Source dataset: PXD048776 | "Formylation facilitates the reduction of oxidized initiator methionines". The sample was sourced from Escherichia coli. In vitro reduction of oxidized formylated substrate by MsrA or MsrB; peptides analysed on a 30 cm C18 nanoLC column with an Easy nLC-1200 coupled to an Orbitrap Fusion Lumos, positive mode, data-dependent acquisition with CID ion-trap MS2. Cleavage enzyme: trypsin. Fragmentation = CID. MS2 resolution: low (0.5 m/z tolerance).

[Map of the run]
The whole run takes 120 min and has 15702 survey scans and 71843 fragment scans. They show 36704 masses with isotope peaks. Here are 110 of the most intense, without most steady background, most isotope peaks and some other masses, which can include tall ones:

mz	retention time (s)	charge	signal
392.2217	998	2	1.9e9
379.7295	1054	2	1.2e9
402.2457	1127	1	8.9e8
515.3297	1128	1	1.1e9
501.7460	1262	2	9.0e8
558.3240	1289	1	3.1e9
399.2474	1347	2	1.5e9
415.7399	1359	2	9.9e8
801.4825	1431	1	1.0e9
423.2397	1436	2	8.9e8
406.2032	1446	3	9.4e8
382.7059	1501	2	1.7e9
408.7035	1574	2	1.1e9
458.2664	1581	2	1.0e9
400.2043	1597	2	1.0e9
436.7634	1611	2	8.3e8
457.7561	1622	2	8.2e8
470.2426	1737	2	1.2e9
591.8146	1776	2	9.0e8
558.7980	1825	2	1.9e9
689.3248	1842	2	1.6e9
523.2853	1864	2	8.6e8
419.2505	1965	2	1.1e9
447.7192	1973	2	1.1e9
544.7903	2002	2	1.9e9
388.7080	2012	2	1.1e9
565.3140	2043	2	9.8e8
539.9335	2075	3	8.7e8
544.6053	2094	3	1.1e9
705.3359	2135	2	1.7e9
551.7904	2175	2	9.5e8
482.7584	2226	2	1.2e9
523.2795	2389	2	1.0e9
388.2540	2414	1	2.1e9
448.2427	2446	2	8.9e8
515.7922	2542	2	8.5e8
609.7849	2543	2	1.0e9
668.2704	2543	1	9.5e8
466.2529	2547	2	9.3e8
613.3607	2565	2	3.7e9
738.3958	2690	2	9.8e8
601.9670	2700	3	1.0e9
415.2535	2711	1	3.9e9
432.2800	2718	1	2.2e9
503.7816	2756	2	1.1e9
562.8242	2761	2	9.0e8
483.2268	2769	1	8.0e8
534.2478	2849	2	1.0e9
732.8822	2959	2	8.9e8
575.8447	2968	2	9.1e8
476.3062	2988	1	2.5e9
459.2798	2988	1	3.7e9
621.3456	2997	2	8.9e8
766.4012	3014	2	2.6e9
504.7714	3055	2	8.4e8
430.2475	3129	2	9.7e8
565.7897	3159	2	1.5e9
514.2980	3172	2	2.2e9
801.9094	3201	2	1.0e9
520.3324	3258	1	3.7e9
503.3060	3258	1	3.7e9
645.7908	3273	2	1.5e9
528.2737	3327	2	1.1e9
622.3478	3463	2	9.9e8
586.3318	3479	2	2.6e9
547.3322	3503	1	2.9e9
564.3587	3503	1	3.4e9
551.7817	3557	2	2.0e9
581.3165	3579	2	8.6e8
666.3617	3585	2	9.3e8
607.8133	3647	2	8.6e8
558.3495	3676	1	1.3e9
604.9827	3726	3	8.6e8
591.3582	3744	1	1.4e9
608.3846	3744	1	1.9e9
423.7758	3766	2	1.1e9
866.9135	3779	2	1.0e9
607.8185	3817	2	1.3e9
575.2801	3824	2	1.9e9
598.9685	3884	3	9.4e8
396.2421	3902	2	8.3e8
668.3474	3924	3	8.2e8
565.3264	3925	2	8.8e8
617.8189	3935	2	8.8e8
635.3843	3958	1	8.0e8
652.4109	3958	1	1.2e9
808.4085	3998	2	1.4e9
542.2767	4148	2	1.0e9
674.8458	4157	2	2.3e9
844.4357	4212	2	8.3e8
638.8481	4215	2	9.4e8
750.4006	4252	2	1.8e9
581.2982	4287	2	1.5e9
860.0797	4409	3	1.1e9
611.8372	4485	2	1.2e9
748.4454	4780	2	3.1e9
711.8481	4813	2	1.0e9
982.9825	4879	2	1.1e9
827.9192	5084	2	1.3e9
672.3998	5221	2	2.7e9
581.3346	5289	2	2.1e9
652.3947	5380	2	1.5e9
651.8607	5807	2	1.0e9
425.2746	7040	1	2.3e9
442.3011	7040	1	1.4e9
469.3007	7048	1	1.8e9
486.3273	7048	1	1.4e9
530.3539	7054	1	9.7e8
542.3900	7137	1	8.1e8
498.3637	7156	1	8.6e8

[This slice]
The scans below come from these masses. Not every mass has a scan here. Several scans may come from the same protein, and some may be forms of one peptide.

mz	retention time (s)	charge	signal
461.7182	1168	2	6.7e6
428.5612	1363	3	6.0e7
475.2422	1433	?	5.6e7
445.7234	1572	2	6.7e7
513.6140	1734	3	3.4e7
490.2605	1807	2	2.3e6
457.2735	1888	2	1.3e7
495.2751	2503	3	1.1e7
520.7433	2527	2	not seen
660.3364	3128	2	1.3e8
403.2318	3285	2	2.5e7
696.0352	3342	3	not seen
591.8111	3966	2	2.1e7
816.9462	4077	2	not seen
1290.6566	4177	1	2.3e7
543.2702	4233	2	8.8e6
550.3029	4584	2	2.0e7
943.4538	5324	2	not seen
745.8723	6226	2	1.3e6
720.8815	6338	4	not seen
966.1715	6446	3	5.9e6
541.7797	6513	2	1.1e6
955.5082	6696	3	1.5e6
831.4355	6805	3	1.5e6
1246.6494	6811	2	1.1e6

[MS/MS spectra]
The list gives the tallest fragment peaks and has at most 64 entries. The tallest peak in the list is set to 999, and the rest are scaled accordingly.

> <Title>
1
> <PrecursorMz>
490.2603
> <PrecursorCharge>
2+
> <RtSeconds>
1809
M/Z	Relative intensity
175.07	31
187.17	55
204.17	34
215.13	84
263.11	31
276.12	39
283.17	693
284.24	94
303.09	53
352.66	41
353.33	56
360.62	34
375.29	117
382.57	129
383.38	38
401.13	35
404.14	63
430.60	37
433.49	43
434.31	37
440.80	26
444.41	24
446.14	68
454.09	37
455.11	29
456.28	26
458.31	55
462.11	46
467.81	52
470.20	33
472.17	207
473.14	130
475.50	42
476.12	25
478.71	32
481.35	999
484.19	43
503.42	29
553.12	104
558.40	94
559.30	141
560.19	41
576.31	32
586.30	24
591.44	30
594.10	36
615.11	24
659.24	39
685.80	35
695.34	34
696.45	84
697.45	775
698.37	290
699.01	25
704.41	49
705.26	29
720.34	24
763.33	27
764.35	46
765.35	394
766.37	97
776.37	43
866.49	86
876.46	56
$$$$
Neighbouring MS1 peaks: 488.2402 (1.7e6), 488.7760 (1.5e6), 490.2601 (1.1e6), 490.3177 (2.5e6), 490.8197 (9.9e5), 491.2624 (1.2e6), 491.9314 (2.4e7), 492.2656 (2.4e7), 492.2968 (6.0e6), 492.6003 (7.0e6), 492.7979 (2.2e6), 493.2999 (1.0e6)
What each peak is:
  204.17 y2+
  215.13 b2+
  303.09 y3+
  404.14 y4+
  481.35 p-H2O++
  503.42 y5+
  558.40 b5-H2O+
  576.31 b5+
  659.24 b6-H2O+
  765.35 y7+
  766.37 y7+ isotope
  776.37 b7+
  866.49 y8+
Best match: LTDM[Oxidation]VTVGK
Certainty: 99%
Protein: D-alanyl-D-alanine carboxypeptidase DacC (dacC, P08506)

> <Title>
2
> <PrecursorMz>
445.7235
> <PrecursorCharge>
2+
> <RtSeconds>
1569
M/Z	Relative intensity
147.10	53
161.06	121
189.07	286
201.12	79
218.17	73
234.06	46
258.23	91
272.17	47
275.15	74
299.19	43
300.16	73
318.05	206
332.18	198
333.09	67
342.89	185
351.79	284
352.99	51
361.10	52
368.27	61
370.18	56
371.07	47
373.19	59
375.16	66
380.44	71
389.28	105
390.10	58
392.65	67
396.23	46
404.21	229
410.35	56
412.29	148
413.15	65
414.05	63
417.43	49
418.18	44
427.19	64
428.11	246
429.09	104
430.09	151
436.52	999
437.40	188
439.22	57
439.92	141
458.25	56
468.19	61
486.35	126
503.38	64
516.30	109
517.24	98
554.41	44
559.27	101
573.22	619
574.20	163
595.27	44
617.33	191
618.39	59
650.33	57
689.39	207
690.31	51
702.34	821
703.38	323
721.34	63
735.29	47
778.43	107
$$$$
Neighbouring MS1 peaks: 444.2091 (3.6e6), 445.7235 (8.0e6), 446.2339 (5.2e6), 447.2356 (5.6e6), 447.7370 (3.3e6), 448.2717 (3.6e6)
What each peak is:
  147.10 y1+
  161.06 a2+
  189.07 b2+
  201.12 y2-NH3+
  218.17 y2+
  300.16 b3-H2O+
  318.05 b3+
  332.18 y3+
  351.79 y7++
  375.16 b4+
  418.18 a5+
  428.11 b5-H2O+
  436.52 p-H2O++
  516.30 y5+
  559.27 b6+
  573.22 y6+
  574.20 y6+ isotope
  702.34 y7+
  703.38 y7+ isotope
Best match: GMEGAINAK
Certainty: 99%
Protein: Isocitrate dehydrogenase [NADP] (icd, P08200)

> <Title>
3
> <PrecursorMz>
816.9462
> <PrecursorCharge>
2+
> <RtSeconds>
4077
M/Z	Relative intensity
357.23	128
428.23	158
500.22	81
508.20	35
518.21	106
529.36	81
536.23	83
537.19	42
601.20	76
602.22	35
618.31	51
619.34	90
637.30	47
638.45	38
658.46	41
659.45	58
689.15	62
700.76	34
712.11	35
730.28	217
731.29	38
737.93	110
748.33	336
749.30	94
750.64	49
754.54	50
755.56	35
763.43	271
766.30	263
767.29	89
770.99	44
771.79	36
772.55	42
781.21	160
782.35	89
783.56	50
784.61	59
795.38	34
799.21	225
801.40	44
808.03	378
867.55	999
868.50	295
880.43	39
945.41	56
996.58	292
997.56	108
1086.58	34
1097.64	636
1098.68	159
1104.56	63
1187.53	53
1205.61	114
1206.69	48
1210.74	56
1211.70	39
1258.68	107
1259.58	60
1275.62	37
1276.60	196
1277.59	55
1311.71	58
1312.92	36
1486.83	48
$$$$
What each peak is:
  357.23 y3+
  428.23 y4+
  508.20 a5+
  518.21 b5-H2O+
  529.36 y5+
  536.23 b5+
  619.34 b6-H2O+
  637.30 b6+
  737.93 y13++
  748.33 b7-H2O+
  749.30 b7-H2O+ isotope
  766.30 b7+
  767.29 b7+ isotope
  808.03 p-H2O++
  867.55 y8+
  868.50 y8+ isotope
  996.58 y9+
  997.56 y9+ isotope
  1086.58 b10-H2O+
  1097.64 y10+
  1098.68 y10+ isotope
  1104.56 b10+
  1187.53 b11-H2O+
  1205.61 b11+
  1206.69 b11+ isotope
  1210.74 y11+
  1211.70 y11+ isotope
  1258.68 b12-H2O+
  1276.60 b12+
  1277.59 b12+ isotope
  1311.71 y12+
  1486.83 b14+
Best match: ASYTLTEPQLTAPLK
Certainty: 99%
Protein: D-alanyl-D-alanine carboxypeptidase DacC (dacC, P08506)

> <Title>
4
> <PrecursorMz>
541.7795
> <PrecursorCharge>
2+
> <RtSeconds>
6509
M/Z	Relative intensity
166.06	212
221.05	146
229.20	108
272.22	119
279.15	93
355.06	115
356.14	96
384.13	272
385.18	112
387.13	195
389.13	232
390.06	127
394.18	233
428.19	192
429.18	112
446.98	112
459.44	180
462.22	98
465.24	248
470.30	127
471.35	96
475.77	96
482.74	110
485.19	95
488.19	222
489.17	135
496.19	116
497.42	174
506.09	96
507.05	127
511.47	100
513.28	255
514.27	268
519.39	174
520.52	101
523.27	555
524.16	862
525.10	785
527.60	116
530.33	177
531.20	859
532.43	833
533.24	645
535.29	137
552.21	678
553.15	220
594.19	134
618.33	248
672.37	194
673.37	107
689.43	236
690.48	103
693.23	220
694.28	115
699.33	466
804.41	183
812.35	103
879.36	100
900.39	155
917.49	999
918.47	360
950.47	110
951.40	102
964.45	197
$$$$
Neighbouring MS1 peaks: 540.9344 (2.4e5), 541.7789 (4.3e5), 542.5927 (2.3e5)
What each peak is:
  166.06 y1+
  279.15 y2+
  384.13 b4+
  394.18 y3+
  465.24 y4+
  513.28 b5-H2O+
  514.27 b5-NH3+
  531.20 b5+
  552.21 y5+
  553.15 y5+ isotope
  618.33 b6+
  672.37 b7-NH3+
  673.37 b7-NH3+ isotope
  689.43 b7+
  690.48 b7+ isotope
  699.33 y6+
  804.41 b8+
  812.35 y7+
  900.39 b9-NH3+
  917.49 b9+
  918.47 b9+ isotope
Best match: VGNLFSADLF
Certainty: 99%
Protein: Purine nucleoside phosphorylase DeoD-type (deoD, P0ABP9)

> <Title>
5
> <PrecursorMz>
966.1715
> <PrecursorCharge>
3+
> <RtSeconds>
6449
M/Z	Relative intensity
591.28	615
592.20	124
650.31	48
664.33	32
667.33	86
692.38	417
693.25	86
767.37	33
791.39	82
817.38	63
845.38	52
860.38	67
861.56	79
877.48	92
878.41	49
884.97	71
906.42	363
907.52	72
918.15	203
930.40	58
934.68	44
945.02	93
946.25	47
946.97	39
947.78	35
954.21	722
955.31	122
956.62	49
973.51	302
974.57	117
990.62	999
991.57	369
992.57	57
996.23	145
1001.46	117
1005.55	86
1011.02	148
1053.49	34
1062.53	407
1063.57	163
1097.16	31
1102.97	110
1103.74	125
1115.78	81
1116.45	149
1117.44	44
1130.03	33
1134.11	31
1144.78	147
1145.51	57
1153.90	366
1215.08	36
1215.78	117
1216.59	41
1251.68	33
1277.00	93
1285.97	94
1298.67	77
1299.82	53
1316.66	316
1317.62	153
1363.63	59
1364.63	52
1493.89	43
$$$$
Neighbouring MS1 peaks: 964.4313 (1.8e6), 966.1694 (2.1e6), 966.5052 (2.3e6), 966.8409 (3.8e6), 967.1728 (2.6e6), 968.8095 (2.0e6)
What each peak is:
  591.28 y5+
  592.20 y5+ isotope
  650.31 b6-NH3+
  667.33 b6+
  692.38 y6+
  693.25 y6+ isotope
  767.37 y15++
  791.39 y7+
  860.38 b8-NH3+
  861.56 b16++
  877.48 b8+
  878.41 b8+ isotope
  906.42 y8+
  907.52 y8+ isotope
  918.15 b17++
  945.02 y18-H2O++
  954.21 y18++
  973.51 b9-NH3+
  974.57 b9-NH3+ isotope
  990.62 b9+
  991.57 b9+ isotope
  996.23 b19++
  1001.46 y19-H2O++
  1005.55 y9+
  1011.02 y19++
  1053.49 b20++
  1062.53 y10+
  1063.57 y10+ isotope
  1102.97 b21++
  1115.78 y21++
  1144.78 b22-H2O++
  1153.90 b22++
  1285.97 y24++
  1363.63 b12+
  1364.63 b12+ isotope
Best match: LNVPENPIIPYIEGDGIGVDVTPAM[Dioxidation]LK
Certainty: 35%
Protein: Isocitrate dehydrogenase [NADP] (icd, P08200), if the peptide is right

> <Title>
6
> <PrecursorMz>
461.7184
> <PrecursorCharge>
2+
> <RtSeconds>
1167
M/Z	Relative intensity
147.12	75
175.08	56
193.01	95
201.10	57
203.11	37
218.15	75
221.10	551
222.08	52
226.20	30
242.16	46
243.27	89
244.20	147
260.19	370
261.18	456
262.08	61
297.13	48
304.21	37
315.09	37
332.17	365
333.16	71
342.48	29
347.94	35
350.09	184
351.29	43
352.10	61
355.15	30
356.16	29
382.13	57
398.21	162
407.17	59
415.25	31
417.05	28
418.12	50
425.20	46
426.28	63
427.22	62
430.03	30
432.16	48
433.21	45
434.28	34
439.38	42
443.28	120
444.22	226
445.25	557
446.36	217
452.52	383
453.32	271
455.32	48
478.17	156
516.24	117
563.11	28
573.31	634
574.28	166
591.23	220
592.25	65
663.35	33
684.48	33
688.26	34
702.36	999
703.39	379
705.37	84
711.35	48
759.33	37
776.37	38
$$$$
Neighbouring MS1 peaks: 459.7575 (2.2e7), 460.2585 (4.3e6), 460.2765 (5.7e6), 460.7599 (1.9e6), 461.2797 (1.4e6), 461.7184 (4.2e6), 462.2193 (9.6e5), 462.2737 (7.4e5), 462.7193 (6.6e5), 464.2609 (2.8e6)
Relative to scan 2, the neutral mass is about 31.99 Da heavier. The peaks in common include scan 2's y1+, y2+, y3+, y5+, y6+ and y7+. Shifted by that mass: scan 2's b2+ to 221.10, b3+ to 350.09, b4+ to 407.17, b6+ to 591.23.
What each peak is:
  147.12 y1+
  193.01 a2+
  201.10 y2-NH3+
  203.11 b2-H2O+
  218.15 y2+
  221.10 b2+
  332.17 y3+
  350.09 b3+
  407.17 b4+
  445.25 y4+
  446.36 y4+ isotope
  452.52 p-H2O++
  478.17 b5+
  516.24 y5+
  573.31 y6+
  574.28 y6+ isotope
  591.23 b6+
  592.25 b6+ isotope
  688.26 b7-NH3+
  702.36 y7+
  703.39 y7+ isotope
  705.37 b7+
  759.33 b8-NH3+
  776.37 b8+
Best match: GM[Dioxidation]EGAINAK
Certainty: 90%
Protein: Isocitrate dehydrogenase [NADP] (icd, P08200)

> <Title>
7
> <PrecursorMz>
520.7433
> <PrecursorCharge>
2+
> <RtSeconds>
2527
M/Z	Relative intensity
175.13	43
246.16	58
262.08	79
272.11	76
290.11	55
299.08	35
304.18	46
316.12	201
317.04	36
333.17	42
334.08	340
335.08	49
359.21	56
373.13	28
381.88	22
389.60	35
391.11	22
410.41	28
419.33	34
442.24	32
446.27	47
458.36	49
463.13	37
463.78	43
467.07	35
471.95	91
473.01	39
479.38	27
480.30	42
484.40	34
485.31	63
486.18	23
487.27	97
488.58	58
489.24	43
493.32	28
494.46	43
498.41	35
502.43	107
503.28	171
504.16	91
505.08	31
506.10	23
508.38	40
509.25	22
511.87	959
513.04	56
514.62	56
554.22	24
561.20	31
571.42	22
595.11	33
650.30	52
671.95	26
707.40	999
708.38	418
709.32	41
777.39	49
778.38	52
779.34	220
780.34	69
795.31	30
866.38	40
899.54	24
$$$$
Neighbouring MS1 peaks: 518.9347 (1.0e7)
What each peak is:
  175.13 y1+
  246.16 y2+
  316.12 b2-H2O+
  334.08 b2+
  359.21 y3+
  373.13 b3-H2O+
  391.11 b3+
  487.27 y4+
  511.87 p-H2O++
  554.22 b4+
  650.30 y5+
  707.40 y6+
  708.38 y6+ isotope
  777.39 b6-H2O+
  795.31 b6+
  866.38 b7+
Best match: DW[Dioxidation]GYQLAR
Certainty: 90%
Protein: Isocitrate dehydrogenase [NADP] (icd, P08200)

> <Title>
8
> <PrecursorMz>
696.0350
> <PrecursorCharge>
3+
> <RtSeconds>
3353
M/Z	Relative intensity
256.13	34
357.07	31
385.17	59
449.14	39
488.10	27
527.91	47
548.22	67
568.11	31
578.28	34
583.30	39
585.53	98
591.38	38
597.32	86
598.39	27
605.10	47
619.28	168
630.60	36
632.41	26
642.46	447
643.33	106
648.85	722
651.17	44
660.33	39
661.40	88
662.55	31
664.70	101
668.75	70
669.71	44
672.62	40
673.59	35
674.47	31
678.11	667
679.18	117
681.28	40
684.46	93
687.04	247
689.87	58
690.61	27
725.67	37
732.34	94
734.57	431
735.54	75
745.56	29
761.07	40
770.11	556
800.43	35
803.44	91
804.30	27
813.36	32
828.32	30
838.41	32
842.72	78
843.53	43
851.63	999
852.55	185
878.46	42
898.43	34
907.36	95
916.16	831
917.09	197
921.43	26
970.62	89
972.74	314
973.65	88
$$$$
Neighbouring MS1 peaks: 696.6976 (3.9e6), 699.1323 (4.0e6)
What each peak is:
  256.13 b3+
  385.17 b4+
  527.91 y9++
  548.22 b5+
  585.53 y10++
  597.32 y5+
  598.39 y5+ isotope
  619.28 b6+
  642.46 y11++
  648.85 y17+++
  678.11 y12++
  687.04 b13-H2O++
  732.34 b7+
  734.57 y13++
  770.11 y14++
  803.44 b8+
  804.30 b8+ isotope
  851.63 y15++
  898.43 y8+
  916.16 y16++
  970.62 b18++
  972.74 y17++
Best match: AAIEYAIANDRDSVTLVHK
Certainty: 99%
Protein: Isocitrate dehydrogenase [NADP] (icd, P08200)

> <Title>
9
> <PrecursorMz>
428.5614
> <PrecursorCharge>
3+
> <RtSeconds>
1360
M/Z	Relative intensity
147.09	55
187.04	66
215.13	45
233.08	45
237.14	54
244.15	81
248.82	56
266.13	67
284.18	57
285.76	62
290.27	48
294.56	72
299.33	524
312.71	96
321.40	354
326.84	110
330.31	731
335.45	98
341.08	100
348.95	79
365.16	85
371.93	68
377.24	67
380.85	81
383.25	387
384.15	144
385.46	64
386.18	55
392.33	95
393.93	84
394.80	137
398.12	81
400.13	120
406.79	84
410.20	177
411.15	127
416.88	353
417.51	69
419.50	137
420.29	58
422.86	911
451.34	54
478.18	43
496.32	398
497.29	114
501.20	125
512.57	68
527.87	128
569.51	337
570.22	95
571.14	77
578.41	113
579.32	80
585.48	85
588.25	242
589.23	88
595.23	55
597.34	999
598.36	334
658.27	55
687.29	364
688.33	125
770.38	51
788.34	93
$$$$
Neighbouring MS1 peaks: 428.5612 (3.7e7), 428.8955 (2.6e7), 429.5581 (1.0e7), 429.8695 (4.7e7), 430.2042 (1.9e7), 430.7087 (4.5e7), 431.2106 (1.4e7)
Relative to scan 8, the neutral mass is about 802.42 Da lighter. The peaks in common include scan 8's y5+, y9++ and y10++. Shifted by that mass, divided by the ion's charge: scan 8's b18++ to 569.51 (b10++ here).
What each peak is:
  147.09 y1+
  248.82 y4++
  266.13 y2-H2O+
  284.18 y2+
  299.33 y5++
  348.95 y6++
  383.25 y3+
  384.15 y3+ isotope
  386.18 b3+
  392.33 y7++
  394.80 b7++
  422.86 p-H2O+++
  451.34 b8++
  496.32 y4+
  497.29 y4+ isotope
  501.20 b4+
  527.87 y9++
  569.51 b10++
  570.22 b5-H2O+
  585.48 y10++
  588.25 b5+
  589.23 b5+ isotope
  597.34 y5+
  598.36 y5+ isotope
  687.29 b6+
  688.33 b6+ isotope
  770.38 b7-H2O+
  788.34 b7+
Best match: NDRDSVTLVHK
Certainty: 99%
Protein: Isocitrate dehydrogenase [NADP] (icd, P08200)

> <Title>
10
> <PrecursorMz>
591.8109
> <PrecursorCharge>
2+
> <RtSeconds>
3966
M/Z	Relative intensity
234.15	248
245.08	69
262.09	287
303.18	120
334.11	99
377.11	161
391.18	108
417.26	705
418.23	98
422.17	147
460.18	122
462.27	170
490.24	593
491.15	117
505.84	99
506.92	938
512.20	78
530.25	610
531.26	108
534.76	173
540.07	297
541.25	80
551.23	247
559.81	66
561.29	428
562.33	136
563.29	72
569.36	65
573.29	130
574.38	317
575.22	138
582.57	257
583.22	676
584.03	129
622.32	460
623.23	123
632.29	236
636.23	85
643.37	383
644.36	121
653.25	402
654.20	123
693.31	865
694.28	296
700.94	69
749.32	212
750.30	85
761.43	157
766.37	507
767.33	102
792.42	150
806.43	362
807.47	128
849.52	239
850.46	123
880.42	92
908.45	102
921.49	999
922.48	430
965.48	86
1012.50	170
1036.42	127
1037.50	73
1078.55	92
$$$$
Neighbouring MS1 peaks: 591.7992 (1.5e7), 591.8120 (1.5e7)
What each peak is:
  334.11 b3+
  391.18 b4+
  422.17 y4+
  462.27 a5+
  490.24 b5+
  491.15 b5+ isotope
  506.92 y10++
  551.23 y5+
  561.29 b6+
  562.33 b6+ isotope
  583.22 p-H2O++
  622.32 y6+
  623.23 y6+ isotope
  632.29 b7+
  693.31 y7+
  694.28 y7+ isotope
  761.43 b8+
  792.42 y8+
  849.52 y9+
  850.46 y9+ isotope
  880.42 a9+
  908.45 b9+
  965.48 b10+
  1012.50 y10+
  1036.42 b11+
  1037.50 b11+ isotope
Best match: GIYGVAAEFGAK
Certainty: 99%
Protein: Purine nucleoside phosphorylase DeoD-type (deoD, P0ABP9)

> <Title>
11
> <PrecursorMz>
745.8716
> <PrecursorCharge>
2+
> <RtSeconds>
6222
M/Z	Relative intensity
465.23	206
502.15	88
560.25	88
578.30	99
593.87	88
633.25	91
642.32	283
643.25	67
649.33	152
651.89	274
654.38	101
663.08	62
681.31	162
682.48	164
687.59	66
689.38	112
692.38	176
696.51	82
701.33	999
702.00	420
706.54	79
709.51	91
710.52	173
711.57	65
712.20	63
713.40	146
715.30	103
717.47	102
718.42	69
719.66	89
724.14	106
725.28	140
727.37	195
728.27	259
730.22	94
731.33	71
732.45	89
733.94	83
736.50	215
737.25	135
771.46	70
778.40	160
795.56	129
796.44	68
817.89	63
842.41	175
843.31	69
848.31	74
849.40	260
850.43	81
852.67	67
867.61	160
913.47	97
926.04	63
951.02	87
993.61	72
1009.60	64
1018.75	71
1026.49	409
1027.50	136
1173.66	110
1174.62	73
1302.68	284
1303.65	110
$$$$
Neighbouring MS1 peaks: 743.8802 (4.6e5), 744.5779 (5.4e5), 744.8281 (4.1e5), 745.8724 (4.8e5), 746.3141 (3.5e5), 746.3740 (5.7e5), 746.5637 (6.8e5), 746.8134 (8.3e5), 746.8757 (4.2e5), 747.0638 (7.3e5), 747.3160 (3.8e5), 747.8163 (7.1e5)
What each peak is:
  465.23 y4+
  578.30 y5+
  642.32 b6+
  643.25 b6+ isotope
  649.33 y6+
  713.40 b7+
  778.40 y7+
  842.41 b8+
  843.31 b8+ isotope
  849.40 y8+
  850.43 y8+ isotope
  913.47 b9+
  1009.60 b10-NH3+
  1026.49 b10+
  1027.50 b10+ isotope
  1173.66 b11+
  1174.62 b11+ isotope
  1302.68 b12+
  1303.65 b12+ isotope
Best match: NTSPEIAEAIFEVA
Certainty: 99%
Protein: Uncharacterized protein YccJ (yccJ, P0AB16)

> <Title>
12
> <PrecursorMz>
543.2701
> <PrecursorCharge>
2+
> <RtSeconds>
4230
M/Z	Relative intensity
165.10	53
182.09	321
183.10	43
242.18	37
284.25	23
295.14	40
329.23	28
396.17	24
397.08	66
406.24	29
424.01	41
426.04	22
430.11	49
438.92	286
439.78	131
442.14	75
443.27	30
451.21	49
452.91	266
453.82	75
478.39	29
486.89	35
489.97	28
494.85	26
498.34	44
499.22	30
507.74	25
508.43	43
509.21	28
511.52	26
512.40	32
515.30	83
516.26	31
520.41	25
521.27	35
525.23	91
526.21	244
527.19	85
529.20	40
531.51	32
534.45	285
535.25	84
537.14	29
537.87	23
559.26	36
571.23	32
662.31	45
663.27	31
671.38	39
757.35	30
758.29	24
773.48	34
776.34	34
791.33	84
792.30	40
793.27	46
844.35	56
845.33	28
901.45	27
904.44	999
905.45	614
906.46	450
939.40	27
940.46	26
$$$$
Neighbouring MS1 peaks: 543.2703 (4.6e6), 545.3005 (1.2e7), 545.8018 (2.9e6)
What each peak is:
  182.09 y1+
  242.18 b2+
  295.14 y2+
  329.23 b3+
  406.24 y3-H2O+
  452.91 b7++
  498.34 b4-NH3+
  515.30 b4+
  516.26 b4+ isotope
  534.45 p-H2O++
  571.23 y4+
  662.31 b5+
  757.35 y5+
  791.33 b6+
  792.30 b6+ isotope
  844.35 y6+
  845.33 y6+ isotope
  904.44 b7+
  905.45 b7+ isotope
  939.40 y7-H2O+
Best match: KISWM[Oxidation]EIY
Certainty: 99%
Protein: Isocitrate dehydrogenase [NADP] (icd, P08200)

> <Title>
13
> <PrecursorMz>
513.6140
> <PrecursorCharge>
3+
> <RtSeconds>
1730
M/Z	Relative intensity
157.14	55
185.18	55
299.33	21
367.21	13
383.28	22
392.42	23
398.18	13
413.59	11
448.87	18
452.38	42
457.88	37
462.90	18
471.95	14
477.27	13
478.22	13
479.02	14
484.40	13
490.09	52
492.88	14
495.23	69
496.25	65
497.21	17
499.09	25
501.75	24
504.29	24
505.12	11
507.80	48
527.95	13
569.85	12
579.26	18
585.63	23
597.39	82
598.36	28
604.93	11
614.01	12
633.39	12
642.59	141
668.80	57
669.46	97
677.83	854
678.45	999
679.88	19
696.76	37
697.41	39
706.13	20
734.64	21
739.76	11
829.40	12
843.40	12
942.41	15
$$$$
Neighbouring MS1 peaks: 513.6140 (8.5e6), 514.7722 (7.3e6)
Against scan 9, the neutral mass is about 255.16 Da heavier. Recurring here: that scan's y3+, y5+, y5++, y7++ and y10++. Shifted by that mass: scan 9's b5+ to 843.40 (b8+ here).
What each peak is:
  157.14 a2+
  185.18 b2+
  299.33 y5++
  383.28 y3+
  392.42 y7++
  507.80 p-H2O+++
  585.63 y10++
  597.39 y5+
  598.36 y5+ isotope
  642.59 y11++
  677.83 y12++
  734.64 y13++
  843.40 b8+
Best match: AIANDRDSVTLVHK
Certainty: 99%
Protein: Isocitrate dehydrogenase [NADP] (icd, P08200)

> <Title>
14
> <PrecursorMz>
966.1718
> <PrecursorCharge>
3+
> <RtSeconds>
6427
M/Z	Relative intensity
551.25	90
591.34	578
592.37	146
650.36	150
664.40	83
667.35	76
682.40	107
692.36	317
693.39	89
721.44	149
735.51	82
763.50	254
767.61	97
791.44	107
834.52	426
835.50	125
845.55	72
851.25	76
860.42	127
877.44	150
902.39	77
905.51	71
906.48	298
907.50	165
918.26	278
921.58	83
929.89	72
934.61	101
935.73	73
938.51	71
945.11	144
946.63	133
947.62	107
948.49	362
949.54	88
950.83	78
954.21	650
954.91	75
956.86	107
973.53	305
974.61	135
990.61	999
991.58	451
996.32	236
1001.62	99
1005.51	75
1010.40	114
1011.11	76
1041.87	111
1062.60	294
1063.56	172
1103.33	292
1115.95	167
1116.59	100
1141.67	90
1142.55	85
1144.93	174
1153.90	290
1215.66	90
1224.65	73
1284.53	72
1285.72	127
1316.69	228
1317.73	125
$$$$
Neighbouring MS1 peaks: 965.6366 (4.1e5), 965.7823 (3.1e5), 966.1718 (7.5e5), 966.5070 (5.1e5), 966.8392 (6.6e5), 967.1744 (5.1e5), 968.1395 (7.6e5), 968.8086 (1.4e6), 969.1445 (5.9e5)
What each peak is:
  591.34 y5+
  592.37 y5+ isotope
  650.36 b6-NH3+
  667.35 b6+
  692.36 y6+
  693.39 y6+ isotope
  767.61 y15++
  791.44 y7+
  860.42 b8-NH3+
  877.44 b8+
  905.51 y17++
  906.48 y8+
  907.50 y8+ isotope
  918.26 b17++
  946.63 b18++
  954.21 y18++
  973.53 b9-NH3+
  974.61 b9-NH3+ isotope
  990.61 b9+
  991.58 b9+ isotope
  996.32 b19++
  1005.51 y9+
  1062.60 y10+
  1063.56 y10+ isotope
  1103.33 b21++
  1115.95 y21++
  1153.90 b22++
  1215.66 y12-NH3+
  1285.72 y24++
Best match: LNVPENPIIPYIEGDGIGVDVTPAM[Dioxidation]LK
Certainty: 35%
Protein: Isocitrate dehydrogenase [NADP] (icd, P08200), if the peptide is right

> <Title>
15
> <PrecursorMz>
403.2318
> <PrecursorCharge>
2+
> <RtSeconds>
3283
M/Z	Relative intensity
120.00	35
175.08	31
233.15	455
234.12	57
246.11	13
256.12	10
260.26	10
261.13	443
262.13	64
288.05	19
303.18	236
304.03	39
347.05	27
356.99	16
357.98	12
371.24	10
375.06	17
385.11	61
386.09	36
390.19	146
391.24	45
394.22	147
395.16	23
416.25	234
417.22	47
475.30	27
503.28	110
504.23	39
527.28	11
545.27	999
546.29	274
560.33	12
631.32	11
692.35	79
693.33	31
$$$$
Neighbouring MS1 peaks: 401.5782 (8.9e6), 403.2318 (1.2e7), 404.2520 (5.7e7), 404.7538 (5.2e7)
What each peak is:
  120.00 immonium F
  175.08 y1+
  233.15 a2+
  246.11 y2+
  261.13 b2+
  303.18 y3+
  390.19 b3+
  391.24 b3+ isotope
  394.22 p-H2O++
  416.25 y4+
  417.22 y4+ isotope
  475.30 a4+
  503.28 b4+
  504.23 b4+ isotope
  527.28 y5-H2O+
  545.27 y5+
  546.29 y5+ isotope
  560.33 b5+
  631.32 b6+
  692.35 y6+
  693.33 y6+ isotope
Best match: LFELGAR
Certainty: 99%
Protein: HTH-type transcriptional regulator KdgR (kdgR, P76268)

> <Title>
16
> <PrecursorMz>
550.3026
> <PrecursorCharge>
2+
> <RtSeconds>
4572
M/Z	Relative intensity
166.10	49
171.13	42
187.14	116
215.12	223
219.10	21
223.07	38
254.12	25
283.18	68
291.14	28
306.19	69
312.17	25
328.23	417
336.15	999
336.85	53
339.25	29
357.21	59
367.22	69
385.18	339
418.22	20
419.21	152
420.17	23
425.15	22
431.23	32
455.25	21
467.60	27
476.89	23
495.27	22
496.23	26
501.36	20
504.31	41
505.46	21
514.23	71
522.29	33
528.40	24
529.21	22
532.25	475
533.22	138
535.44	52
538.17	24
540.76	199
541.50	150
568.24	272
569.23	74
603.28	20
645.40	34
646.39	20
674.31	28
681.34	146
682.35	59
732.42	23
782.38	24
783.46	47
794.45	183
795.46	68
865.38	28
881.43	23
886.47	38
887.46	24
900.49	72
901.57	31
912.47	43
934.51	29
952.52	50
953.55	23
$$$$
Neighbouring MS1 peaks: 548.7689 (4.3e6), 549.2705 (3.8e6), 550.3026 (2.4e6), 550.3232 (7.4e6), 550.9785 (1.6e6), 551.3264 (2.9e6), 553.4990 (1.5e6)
What each peak is:
  219.10 y2+
  283.18 a3+
  306.19 y3+
  419.21 y4+
  420.17 y4+ isotope
  455.25 b5+
  514.23 y5-H2O+
  532.25 y5+
  533.22 y5+ isotope
  541.50 p-H2O++
  568.24 b6+
  569.23 b6+ isotope
  645.40 y6+
  681.34 b7+
  682.35 b7+ isotope
  732.42 y7+
  794.45 b8+
  795.46 b8+ isotope
  881.43 b9+
  886.47 y9+
  887.46 y9+ isotope
  934.51 b10-H2O+
  952.52 b10+
  953.55 b10+ isotope
Best match: VNPGSIILSAE
Certainty: 99%
Protein: Isocitrate dehydrogenase [NADP] (icd, P08200)

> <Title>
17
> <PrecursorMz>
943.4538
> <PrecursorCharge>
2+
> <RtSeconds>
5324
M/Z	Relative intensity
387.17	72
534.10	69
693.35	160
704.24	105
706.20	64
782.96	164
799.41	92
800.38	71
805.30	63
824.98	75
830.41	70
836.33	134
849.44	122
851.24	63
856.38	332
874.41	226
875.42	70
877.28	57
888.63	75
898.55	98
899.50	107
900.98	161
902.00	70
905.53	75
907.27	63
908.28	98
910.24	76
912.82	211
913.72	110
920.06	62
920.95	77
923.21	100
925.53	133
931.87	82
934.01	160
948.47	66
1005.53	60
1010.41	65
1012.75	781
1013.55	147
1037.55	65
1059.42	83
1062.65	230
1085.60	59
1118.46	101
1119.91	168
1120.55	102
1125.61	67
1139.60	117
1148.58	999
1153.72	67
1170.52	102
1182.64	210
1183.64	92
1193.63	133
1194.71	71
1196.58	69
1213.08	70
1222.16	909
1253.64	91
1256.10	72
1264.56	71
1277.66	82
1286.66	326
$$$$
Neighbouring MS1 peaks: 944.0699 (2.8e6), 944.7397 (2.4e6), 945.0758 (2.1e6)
Relative to scan 10, the neutral mass is about 703.29 Da heavier. Recurring here: scan 10's y7+, y9+ and y10+. Moved by the same mass: scan 10's b3+ to 1037.55 (b10+ here), b5+ to 1193.63 (b12+ here), b6+ to 1264.56 (b13+ here), y4+ to 1125.61 (y11+ here).
What each peak is:
  693.35 y7+
  704.24 b7+
  849.44 y9+
  856.38 b9-H2O+
  874.41 b9+
  875.42 b9+ isotope
  1012.75 y10+
  1037.55 b10+
  1125.61 y11+
  1182.64 y12+
  1183.64 y12+ isotope
  1193.63 b12+
  1194.71 b12+ isotope
  1253.64 y13+
  1264.56 b13+
Best match: GVEM[Oxidation]EAAGIYGVAAEFGAK
Certainty: 90%
Protein: Purine nucleoside phosphorylase DeoD-type (deoD, P0ABP9)

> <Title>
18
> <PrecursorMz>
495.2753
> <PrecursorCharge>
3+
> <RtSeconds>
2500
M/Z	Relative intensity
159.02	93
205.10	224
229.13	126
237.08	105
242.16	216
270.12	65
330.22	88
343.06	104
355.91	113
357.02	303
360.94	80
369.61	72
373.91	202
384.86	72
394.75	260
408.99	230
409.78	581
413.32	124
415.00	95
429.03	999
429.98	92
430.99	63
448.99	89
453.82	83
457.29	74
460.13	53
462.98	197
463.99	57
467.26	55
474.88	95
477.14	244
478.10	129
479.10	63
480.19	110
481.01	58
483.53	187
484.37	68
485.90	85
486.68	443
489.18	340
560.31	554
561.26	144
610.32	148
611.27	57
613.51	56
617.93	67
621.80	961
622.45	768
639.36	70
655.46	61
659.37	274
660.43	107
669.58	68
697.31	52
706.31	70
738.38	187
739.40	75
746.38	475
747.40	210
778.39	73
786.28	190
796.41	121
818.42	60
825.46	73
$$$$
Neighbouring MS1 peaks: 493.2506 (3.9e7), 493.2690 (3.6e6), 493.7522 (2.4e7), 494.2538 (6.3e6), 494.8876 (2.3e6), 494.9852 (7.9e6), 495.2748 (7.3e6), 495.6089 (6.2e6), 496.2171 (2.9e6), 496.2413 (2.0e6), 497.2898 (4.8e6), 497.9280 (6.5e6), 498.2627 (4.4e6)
What each peak is:
  242.16 b2+
  330.22 y6++
  369.61 b7++
  373.91 y7++
  413.32 b8++
  453.82 b9-H2O++
  462.98 b9++
  489.18 y4+
  560.31 y5+
  561.26 y5+ isotope
  621.80 y12++
  639.36 b6+
  659.37 y6+
  660.43 y6+ isotope
  669.58 b13++
  738.38 b7+
  739.40 b7+ isotope
  746.38 y7+
  747.40 y7+ isotope
  825.46 b8+
Best match: LKPGDQVSVADLNK
Certainty: 99%
Protein: D-alanyl-D-alanine carboxypeptidase DacC (dacC, P08506)

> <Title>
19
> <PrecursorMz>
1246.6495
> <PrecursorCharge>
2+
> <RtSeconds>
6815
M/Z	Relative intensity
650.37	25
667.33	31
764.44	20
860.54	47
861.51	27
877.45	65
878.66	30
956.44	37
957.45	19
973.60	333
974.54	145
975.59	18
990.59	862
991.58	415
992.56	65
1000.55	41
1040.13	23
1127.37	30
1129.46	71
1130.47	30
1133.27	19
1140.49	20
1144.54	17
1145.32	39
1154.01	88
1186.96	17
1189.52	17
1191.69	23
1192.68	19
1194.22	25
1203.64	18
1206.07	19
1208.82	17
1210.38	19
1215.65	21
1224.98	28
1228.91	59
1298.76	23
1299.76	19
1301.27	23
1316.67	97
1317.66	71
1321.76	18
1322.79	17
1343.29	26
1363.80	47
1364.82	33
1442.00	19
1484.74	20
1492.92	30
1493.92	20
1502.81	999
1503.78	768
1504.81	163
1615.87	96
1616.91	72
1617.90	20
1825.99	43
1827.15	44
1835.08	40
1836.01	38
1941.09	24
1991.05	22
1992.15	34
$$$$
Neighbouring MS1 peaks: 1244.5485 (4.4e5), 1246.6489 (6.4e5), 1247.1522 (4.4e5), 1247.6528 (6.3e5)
What each peak is:
  650.37 b6-NH3+
  667.33 b6+
  764.44 b7+
  860.54 b8-NH3+
  861.51 b8-NH3+ isotope
  877.45 b8+
  973.60 b9-NH3+
  974.54 b9-NH3+ isotope
  990.59 b9+
  991.58 b9+ isotope
  1000.55 y11+
  1129.46 y12+
  1130.47 y12+ isotope
  1363.80 b12+
  1364.82 b12+ isotope
  1484.74 y15-H2O+
  1492.92 b13+
  1493.92 b13+ isotope
  1502.81 y15+
  1503.78 y15+ isotope
  1615.87 y16+
  1616.91 y16+ isotope
  1825.99 y18+
  1827.15 y18+ isotope
  1835.08 b17+
  1836.01 b17+ isotope
  1991.05 b19+
  1992.15 b19+ isotope
Best match: LNVPENPIIPYIEGDGIGVDVTPA
Certainty: 90%
Protein: Isocitrate dehydrogenase [NADP] (icd, P08200)

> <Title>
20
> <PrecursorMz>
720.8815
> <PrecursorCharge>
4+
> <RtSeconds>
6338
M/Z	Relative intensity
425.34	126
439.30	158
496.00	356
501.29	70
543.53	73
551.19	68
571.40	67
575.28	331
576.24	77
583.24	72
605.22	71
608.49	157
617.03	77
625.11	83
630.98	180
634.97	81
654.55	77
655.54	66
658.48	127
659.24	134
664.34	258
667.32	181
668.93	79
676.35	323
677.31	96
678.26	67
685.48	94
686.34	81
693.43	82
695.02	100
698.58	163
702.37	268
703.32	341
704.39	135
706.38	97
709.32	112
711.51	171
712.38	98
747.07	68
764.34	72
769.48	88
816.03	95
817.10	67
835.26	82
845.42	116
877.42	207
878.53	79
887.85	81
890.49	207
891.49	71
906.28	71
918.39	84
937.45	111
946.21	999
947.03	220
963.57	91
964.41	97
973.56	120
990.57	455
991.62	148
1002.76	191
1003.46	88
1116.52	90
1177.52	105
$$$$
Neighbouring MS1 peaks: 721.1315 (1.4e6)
Relative to scan 19, this peptide measures about 388.21 Da heavier. Recurring here: that scan's b6+, b7+, b8+ and b9+.
What each peak is:
  575.28 y5+
  576.24 y5+ isotope
  667.32 b6+
  676.35 y6+
  677.31 y6+ isotope
  695.02 y14++
  747.07 b13++
  764.34 b7+
  816.03 y16++
  877.42 b8+
  878.53 b8+ isotope
  890.49 y8+
  891.49 y8+ isotope
  946.21 y18++
  973.56 b9-NH3+
  990.57 b9+
  991.62 b9+ isotope
  1002.76 y19++
Best match: LNVPENPIIPYIEGDGIGVDVTPAM[Oxidation]LK
Certainty: 90%
Protein: Isocitrate dehydrogenase [NADP] (icd, P08200)

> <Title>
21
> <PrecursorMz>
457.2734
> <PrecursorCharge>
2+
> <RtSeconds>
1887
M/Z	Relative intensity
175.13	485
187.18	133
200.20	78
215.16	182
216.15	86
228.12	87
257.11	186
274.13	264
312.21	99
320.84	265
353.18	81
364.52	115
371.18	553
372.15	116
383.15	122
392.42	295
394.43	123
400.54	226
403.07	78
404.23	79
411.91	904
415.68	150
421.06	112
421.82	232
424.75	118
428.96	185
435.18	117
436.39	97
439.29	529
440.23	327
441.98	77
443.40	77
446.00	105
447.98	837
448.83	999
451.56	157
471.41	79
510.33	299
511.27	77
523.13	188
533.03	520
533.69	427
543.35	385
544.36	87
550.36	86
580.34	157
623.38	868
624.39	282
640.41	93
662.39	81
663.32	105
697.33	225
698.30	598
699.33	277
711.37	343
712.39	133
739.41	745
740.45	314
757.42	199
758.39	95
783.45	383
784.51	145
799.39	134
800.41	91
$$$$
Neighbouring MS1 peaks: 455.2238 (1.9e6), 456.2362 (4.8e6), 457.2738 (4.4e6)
What each peak is:
  175.13 y1+
  257.11 y2-NH3+ or b2-NH3+
  274.13 b2+ or y2+
  320.84 y5++ or b5++
  353.18 y3-H2O+
  371.18 y3+
  372.15 y3+ isotope
  447.98 p-H2O++
  510.33 y4-NH3+
  511.27 y4-NH3+ isotope
  543.35 b4+
  544.36 b4+ isotope
  640.41 y5+
  739.41 b6+
  740.45 b6+ isotope
  800.41 y6+
Best match: IC[Carbamidomethyl]LRPVR
Certainty: 95%
Protein: Isocitrate dehydrogenase [NADP] (icd, P08200)

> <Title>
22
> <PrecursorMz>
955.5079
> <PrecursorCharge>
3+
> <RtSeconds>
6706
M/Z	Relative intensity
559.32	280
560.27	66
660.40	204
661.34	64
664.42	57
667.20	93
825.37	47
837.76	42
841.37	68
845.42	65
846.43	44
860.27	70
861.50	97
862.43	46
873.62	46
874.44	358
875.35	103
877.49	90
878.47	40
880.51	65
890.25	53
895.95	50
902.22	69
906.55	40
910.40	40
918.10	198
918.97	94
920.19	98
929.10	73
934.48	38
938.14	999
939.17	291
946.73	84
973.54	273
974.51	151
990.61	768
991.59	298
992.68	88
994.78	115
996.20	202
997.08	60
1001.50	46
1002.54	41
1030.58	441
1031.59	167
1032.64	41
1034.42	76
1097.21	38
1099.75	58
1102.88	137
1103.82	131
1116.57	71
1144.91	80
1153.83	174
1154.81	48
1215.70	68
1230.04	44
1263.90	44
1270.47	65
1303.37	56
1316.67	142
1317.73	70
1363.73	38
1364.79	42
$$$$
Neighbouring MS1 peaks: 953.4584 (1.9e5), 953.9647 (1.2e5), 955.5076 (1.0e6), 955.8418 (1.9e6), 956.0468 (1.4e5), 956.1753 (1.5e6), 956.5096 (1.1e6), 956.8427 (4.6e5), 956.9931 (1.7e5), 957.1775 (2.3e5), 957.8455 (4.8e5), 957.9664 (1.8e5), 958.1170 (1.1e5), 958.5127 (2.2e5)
Relative to scan 20, this peptide measures about 16.00 Da lighter. Shared peaks include that scan's b6+, b8+ and b9+. Moved by the same mass, divided by the ion's charge: that scan's y5+ to 559.32, y6+ to 660.40, y8+ to 874.44, y18++ to 938.14, y19++ to 994.78.
What each peak is:
  559.32 y5+
  560.27 y5+ isotope
  660.40 y6+
  661.34 y6+ isotope
  667.20 b6+
  861.50 b16++
  874.44 y8+
  875.35 y8+ isotope
  877.49 b8+
  878.47 b8+ isotope
  918.10 b17++
  938.14 y18++
  946.73 b18++
  973.54 y9+
  974.51 y9+ isotope
  990.61 b9+
  991.59 b9+ isotope
  994.78 y19++
  996.20 b19++
  1030.58 y10+
  1031.59 y10+ isotope
  1099.75 y21++
  1153.83 b22++
  1303.37 b25++
  1363.73 b12+
Best match: LNVPENPIIPYIEGDGIGVDVTPAMLK
Certainty: 90%
Protein: Isocitrate dehydrogenase [NADP] (icd, P08200)

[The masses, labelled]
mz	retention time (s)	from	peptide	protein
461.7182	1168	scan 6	GM[Dioxidation]EGAINAK	icd
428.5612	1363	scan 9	NDRDSVTLVHK	icd
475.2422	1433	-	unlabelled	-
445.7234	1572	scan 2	GMEGAINAK	icd
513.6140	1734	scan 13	AIANDRDSVTLVHK	icd
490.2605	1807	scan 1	LTDM[Oxidation]VTVGK	dacC
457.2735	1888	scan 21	IC[Carbamidomethyl]LRPVR	icd
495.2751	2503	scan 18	LKPGDQVSVADLNK	dacC
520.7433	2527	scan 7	DW[Dioxidation]GYQLAR	icd
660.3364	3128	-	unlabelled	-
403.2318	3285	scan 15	LFELGAR	kdgR
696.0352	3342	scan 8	AAIEYAIANDRDSVTLVHK	icd
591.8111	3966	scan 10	GIYGVAAEFGAK	deoD
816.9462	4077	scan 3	ASYTLTEPQLTAPLK	dacC
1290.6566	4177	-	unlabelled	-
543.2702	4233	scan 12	KISWM[Oxidation]EIY	icd
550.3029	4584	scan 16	VNPGSIILSAE	icd
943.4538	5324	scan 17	GVEM[Oxidation]EAAGIYGVAAEFGAK	deoD
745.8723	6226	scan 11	NTSPEIAEAIFEVA	yccJ
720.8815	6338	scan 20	LNVPENPIIPYIEGDGIGVDVTPAM[Oxidation]LK	icd
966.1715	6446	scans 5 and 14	LNVPENPIIPYIEGDGIGVDVTPAM[Dioxidation]LK (only a guess)	icd, if the peptide is right
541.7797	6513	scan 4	VGNLFSADLF	deoD
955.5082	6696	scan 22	LNVPENPIIPYIEGDGIGVDVTPAMLK	icd
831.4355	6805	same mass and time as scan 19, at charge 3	LNVPENPIIPYIEGDGIGVDVTPA	icd
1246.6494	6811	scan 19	LNVPENPIIPYIEGDGIGVDVTPA	icd

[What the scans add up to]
- Scans 1, 3 and 18: 3 peptides of D-alanyl-D-alanine carboxypeptidase DacC (dacC, P08506). These scans cover residues 87-95, 113-126 and 332-346 of its 400 residues.
- Scans 2, 6, 7, 8, 9, 12, 13, 16, 19, 20, 21 and 22: 10 peptides of Isocitrate dehydrogenase [NADP] (icd, P08200). These scans cover residues 21-47, 62-69, 126-132, 212-230, 243-250, 351-361 and 379-387 of its 416 residues. Scans 5 and 14 may belong here too.
- Scans 4, 10 and 17: 3 peptides of Purine nucleoside phosphorylase DeoD-type (deoD, P0ABP9). These scans cover residues 151-160 and 178-196 of its 239 residues.